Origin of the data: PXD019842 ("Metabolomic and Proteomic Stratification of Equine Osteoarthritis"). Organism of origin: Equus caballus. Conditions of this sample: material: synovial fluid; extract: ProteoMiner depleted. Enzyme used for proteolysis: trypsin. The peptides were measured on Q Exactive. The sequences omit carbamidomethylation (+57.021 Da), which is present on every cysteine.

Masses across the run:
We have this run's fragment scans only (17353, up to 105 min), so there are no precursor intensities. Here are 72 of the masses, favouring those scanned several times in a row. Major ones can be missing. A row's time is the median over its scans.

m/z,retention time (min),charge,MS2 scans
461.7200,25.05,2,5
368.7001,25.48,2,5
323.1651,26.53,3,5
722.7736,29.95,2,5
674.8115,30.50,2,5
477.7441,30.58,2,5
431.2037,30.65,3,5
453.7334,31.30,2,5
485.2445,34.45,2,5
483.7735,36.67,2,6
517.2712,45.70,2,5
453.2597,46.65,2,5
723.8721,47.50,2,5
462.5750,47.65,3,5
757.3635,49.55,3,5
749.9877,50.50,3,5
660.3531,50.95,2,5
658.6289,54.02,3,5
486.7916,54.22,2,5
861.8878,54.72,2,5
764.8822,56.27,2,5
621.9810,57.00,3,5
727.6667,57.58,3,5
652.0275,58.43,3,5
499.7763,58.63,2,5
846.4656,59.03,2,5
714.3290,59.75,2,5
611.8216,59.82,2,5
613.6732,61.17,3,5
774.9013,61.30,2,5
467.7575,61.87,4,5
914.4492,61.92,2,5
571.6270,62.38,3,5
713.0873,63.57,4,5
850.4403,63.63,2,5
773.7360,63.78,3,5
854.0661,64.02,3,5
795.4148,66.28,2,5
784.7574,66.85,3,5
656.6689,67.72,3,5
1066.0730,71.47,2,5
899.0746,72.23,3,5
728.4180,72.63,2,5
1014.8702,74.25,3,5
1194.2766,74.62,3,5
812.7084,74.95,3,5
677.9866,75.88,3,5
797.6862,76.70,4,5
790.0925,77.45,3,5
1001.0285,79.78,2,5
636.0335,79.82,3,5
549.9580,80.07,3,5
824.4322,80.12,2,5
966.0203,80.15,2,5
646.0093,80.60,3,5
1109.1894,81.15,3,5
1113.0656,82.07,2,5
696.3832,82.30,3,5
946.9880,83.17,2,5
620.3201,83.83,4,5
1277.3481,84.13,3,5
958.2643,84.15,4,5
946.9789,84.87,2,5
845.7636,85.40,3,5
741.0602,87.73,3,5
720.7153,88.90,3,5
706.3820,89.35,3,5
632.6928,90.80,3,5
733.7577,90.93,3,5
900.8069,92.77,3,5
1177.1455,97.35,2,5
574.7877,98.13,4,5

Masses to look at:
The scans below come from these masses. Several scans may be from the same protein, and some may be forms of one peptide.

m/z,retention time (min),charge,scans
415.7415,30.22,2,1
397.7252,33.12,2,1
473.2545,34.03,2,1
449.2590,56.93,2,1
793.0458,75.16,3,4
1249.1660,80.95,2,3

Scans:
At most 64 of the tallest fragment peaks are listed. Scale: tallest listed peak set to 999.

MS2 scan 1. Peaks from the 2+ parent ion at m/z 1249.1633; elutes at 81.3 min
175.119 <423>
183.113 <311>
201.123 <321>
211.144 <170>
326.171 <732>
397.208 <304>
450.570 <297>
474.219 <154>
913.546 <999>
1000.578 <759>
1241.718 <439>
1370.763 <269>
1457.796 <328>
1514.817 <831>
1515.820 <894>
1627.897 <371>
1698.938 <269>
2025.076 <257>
Peak identities: y1 +R 175.119; y9 913.546; y10 +S 1000.578; y13 +GAL 1241.718; y14 +E 1370.763; y15 +S 1457.796; y16 +G 1514.817; y17 +L 1627.897; y18 +A 1698.938; b2 +VT 201.123; b5 +ASD 474.219; b2-H2O 183.113; int(PL) 211.144; int(DPL) 326.171; int(PLDA) 397.208; y16+i 1515.820
Peptide: VTASDPLDALGSEGALSPGGLTSLLR
Confidence: fairly confident

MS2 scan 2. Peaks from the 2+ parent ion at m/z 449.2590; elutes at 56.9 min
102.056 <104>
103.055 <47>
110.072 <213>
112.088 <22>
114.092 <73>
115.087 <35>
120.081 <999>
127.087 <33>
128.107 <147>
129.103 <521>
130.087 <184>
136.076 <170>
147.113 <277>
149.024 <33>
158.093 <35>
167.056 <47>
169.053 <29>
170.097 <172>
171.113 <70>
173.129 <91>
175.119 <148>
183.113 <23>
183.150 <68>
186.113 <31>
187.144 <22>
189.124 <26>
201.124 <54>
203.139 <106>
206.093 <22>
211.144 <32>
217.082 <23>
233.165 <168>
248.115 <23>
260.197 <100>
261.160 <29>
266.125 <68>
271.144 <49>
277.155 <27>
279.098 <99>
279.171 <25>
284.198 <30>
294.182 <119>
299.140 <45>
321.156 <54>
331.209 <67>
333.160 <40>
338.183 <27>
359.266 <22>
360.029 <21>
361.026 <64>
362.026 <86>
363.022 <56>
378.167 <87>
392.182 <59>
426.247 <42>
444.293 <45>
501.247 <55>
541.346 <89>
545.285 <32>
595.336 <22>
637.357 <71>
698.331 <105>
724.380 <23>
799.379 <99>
Peak identities: no assignments
Peptide: unknown

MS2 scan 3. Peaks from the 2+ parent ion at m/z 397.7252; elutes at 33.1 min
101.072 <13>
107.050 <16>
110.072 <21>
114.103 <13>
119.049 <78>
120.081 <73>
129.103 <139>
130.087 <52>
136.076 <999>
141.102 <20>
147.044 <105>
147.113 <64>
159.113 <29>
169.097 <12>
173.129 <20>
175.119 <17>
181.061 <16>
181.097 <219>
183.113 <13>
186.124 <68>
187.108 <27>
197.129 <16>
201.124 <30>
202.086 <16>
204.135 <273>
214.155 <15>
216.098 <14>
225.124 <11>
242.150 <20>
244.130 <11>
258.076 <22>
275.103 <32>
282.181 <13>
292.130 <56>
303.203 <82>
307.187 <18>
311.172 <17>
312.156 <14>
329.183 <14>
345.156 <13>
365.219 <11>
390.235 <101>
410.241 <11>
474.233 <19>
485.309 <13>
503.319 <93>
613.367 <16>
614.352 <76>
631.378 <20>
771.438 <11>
Peak identities: y1 +K 147.113; y2 +G 204.135; y3 +V 303.203; y4 +S 390.235; y5 +L 503.319; y6 +Q 631.378; b2 +YQ 292.130; y1-H2O 129.103; y1-NH3 130.087; y2-H2O 186.124; y2-NH3 187.108; y5-H2O 485.309; y6-H2O 613.367; y6-NH3 614.352; y6-H2O²⁺ 307.187; b2-NH3 275.103; b4-H2O 474.233; int(LS-CO) 173.129; int(LS-H2O) 183.113; int(LS) 201.124; int(QL-CO) 214.155; int(QL) 242.150; int(SVG) 244.130; int(QLS-H2O) 311.172; int(QLS) 329.183; Q immonium 101.072; Y immonium 136.076
Peptide: YQLSVGK
Confidence: confident

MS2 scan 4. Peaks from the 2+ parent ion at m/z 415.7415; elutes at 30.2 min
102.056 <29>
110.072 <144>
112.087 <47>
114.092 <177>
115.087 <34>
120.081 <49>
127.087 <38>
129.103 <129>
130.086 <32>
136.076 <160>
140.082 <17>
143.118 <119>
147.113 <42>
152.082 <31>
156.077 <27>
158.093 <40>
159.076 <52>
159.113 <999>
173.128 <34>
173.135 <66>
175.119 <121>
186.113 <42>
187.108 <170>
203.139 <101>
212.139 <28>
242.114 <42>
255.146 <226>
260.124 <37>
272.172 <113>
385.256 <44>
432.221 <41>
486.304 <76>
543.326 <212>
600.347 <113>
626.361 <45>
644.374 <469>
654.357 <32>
Peak identities: y1 +R 175.119; y2 +P 272.172; y3 +L 385.256; y4 +T 486.304; y5 +G 543.326; y6 +T 644.374; b2 +SV 187.108; y1-NH3 158.093; y2-NH3 255.146; y6-H2O 626.361; a2 159.113; int(TG) 159.076; int(TGT-H2O) 242.114; int(TGT) 260.124; R-NH3 immonium 112.087
Peptide: SVTGTLPR
Confidence: confident

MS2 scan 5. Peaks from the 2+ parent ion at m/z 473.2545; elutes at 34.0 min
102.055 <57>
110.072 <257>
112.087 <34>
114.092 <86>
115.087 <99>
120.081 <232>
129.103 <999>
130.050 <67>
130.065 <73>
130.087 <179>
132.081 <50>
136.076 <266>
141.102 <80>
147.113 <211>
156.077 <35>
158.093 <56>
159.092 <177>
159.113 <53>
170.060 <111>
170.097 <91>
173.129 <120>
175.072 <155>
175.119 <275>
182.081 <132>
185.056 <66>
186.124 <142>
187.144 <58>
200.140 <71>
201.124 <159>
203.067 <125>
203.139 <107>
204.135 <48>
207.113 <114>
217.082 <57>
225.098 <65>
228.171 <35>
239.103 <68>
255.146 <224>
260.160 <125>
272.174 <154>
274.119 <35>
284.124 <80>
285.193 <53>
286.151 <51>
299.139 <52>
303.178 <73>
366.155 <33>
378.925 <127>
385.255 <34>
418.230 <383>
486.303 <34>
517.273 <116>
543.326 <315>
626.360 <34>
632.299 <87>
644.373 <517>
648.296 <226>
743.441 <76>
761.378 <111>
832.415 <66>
Against scan 4, this peptide measures about 115.03 Da heavier. Shared peaks include that scan's y1, y2, y3, y4, y5 and y6.
Peak identities: y1 +R 175.119; y2 +P 272.174; y3 +L 385.255; y4 +T 486.303; y5 +G 543.326; y6 +T 644.373; y7 +V 743.441; b2 +DS 203.067; y1-NH3 158.093; y2-NH3 255.146; y6-H2O 626.360; b2-H2O 185.056; b3-H2O 284.124; a2 175.072; R-NH3 immonium 112.087
Peptide: DSVTGTLPR
Confidence: confident

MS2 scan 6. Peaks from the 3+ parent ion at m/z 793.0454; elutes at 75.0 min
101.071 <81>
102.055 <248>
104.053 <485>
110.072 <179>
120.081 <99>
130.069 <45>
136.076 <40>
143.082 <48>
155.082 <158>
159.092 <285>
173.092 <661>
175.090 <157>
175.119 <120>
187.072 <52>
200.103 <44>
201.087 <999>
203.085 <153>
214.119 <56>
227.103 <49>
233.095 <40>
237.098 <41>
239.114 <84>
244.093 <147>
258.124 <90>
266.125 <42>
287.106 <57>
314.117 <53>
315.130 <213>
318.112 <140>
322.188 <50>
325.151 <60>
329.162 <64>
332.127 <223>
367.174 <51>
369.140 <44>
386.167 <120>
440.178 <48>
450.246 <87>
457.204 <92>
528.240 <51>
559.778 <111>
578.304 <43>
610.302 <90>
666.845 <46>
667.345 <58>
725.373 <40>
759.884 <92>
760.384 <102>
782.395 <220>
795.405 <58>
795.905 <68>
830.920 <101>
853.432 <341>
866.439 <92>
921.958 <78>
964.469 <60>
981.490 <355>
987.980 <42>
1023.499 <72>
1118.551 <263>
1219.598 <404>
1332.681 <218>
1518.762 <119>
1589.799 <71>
Peak identities: y1 +R 175.119; y2 +F 322.188; y4 +GA 450.246; y5 +Q 578.304; y6 +F 725.373; y7 +G 782.395; y8 +A 853.432; y9 +Q 981.490; y10 +H 1118.551; y10²⁺ 559.778; y11 +T 1219.598; y11²⁺ 610.302; y12 +L 1332.681; y12²⁺ 666.845; y13 +W 1518.762; y13²⁺ 759.884; y14 +A 1589.799; y14²⁺ 795.405; y15²⁺ +A 830.920; y16²⁺ +A 866.439; y18²⁺ +DQ 987.980; y19²⁺ +A 1023.499; b2 +AE 201.087; b3 +M 332.127; y9-NH3 964.469; y17-NH3²⁺ 921.958; b3-H2O 314.117; a2 173.092; int(AA) 143.082; int(MA-CO) 175.090; int(AD) 187.072; int(QA) 200.103; int(MA) 203.085; int(AAA) 214.119; int(TH) 239.114; int(DQ) 244.093; int(AW) 258.124; int(HQ) 266.125; int(ADQ) 315.130; int(MAD) 318.112; int(AAW) 329.162; int(THQ) 367.174; int(ADQA) 386.167; Q immonium 101.071; E immonium 102.055; M immonium 104.053; H immonium 110.072; F immonium 120.081; W immonium 159.092; y12²⁺+i 667.345; y13²⁺+i 760.384; y14²⁺+i 795.905
Peptide: AEMADQAAAWLTHQAGFQGAFR
Confidence: confident

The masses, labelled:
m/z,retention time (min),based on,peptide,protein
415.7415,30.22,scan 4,SVTGTLPR,KLKB1
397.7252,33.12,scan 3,YQLSVGK,FGB
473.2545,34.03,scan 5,DSVTGTLPR,KLKB1
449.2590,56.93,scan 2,no label,-
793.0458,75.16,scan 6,AEMADQAAAWLTHQAGFQGAFR,C4a anaphylatoxin (A0A9L0R7H5)
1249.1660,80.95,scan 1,VTASDPLDALGSEGALSPGGLTSLLR,C4a anaphylatoxin (A0A9L0R7H5)

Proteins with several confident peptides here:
- Scans 1 and 6: 2 peptides of C4a anaphylatoxin (LOC100059239, A0A9L0R7H5). These scans cover residues 980-1005 and 1279-1300 of its 1744 residues.
- Scans 4 and 5: 2 peptides of Kallikrein B1 (KLKB1, A0A9L0S4R5). These scans cover residues 81-89 of its 637 residues.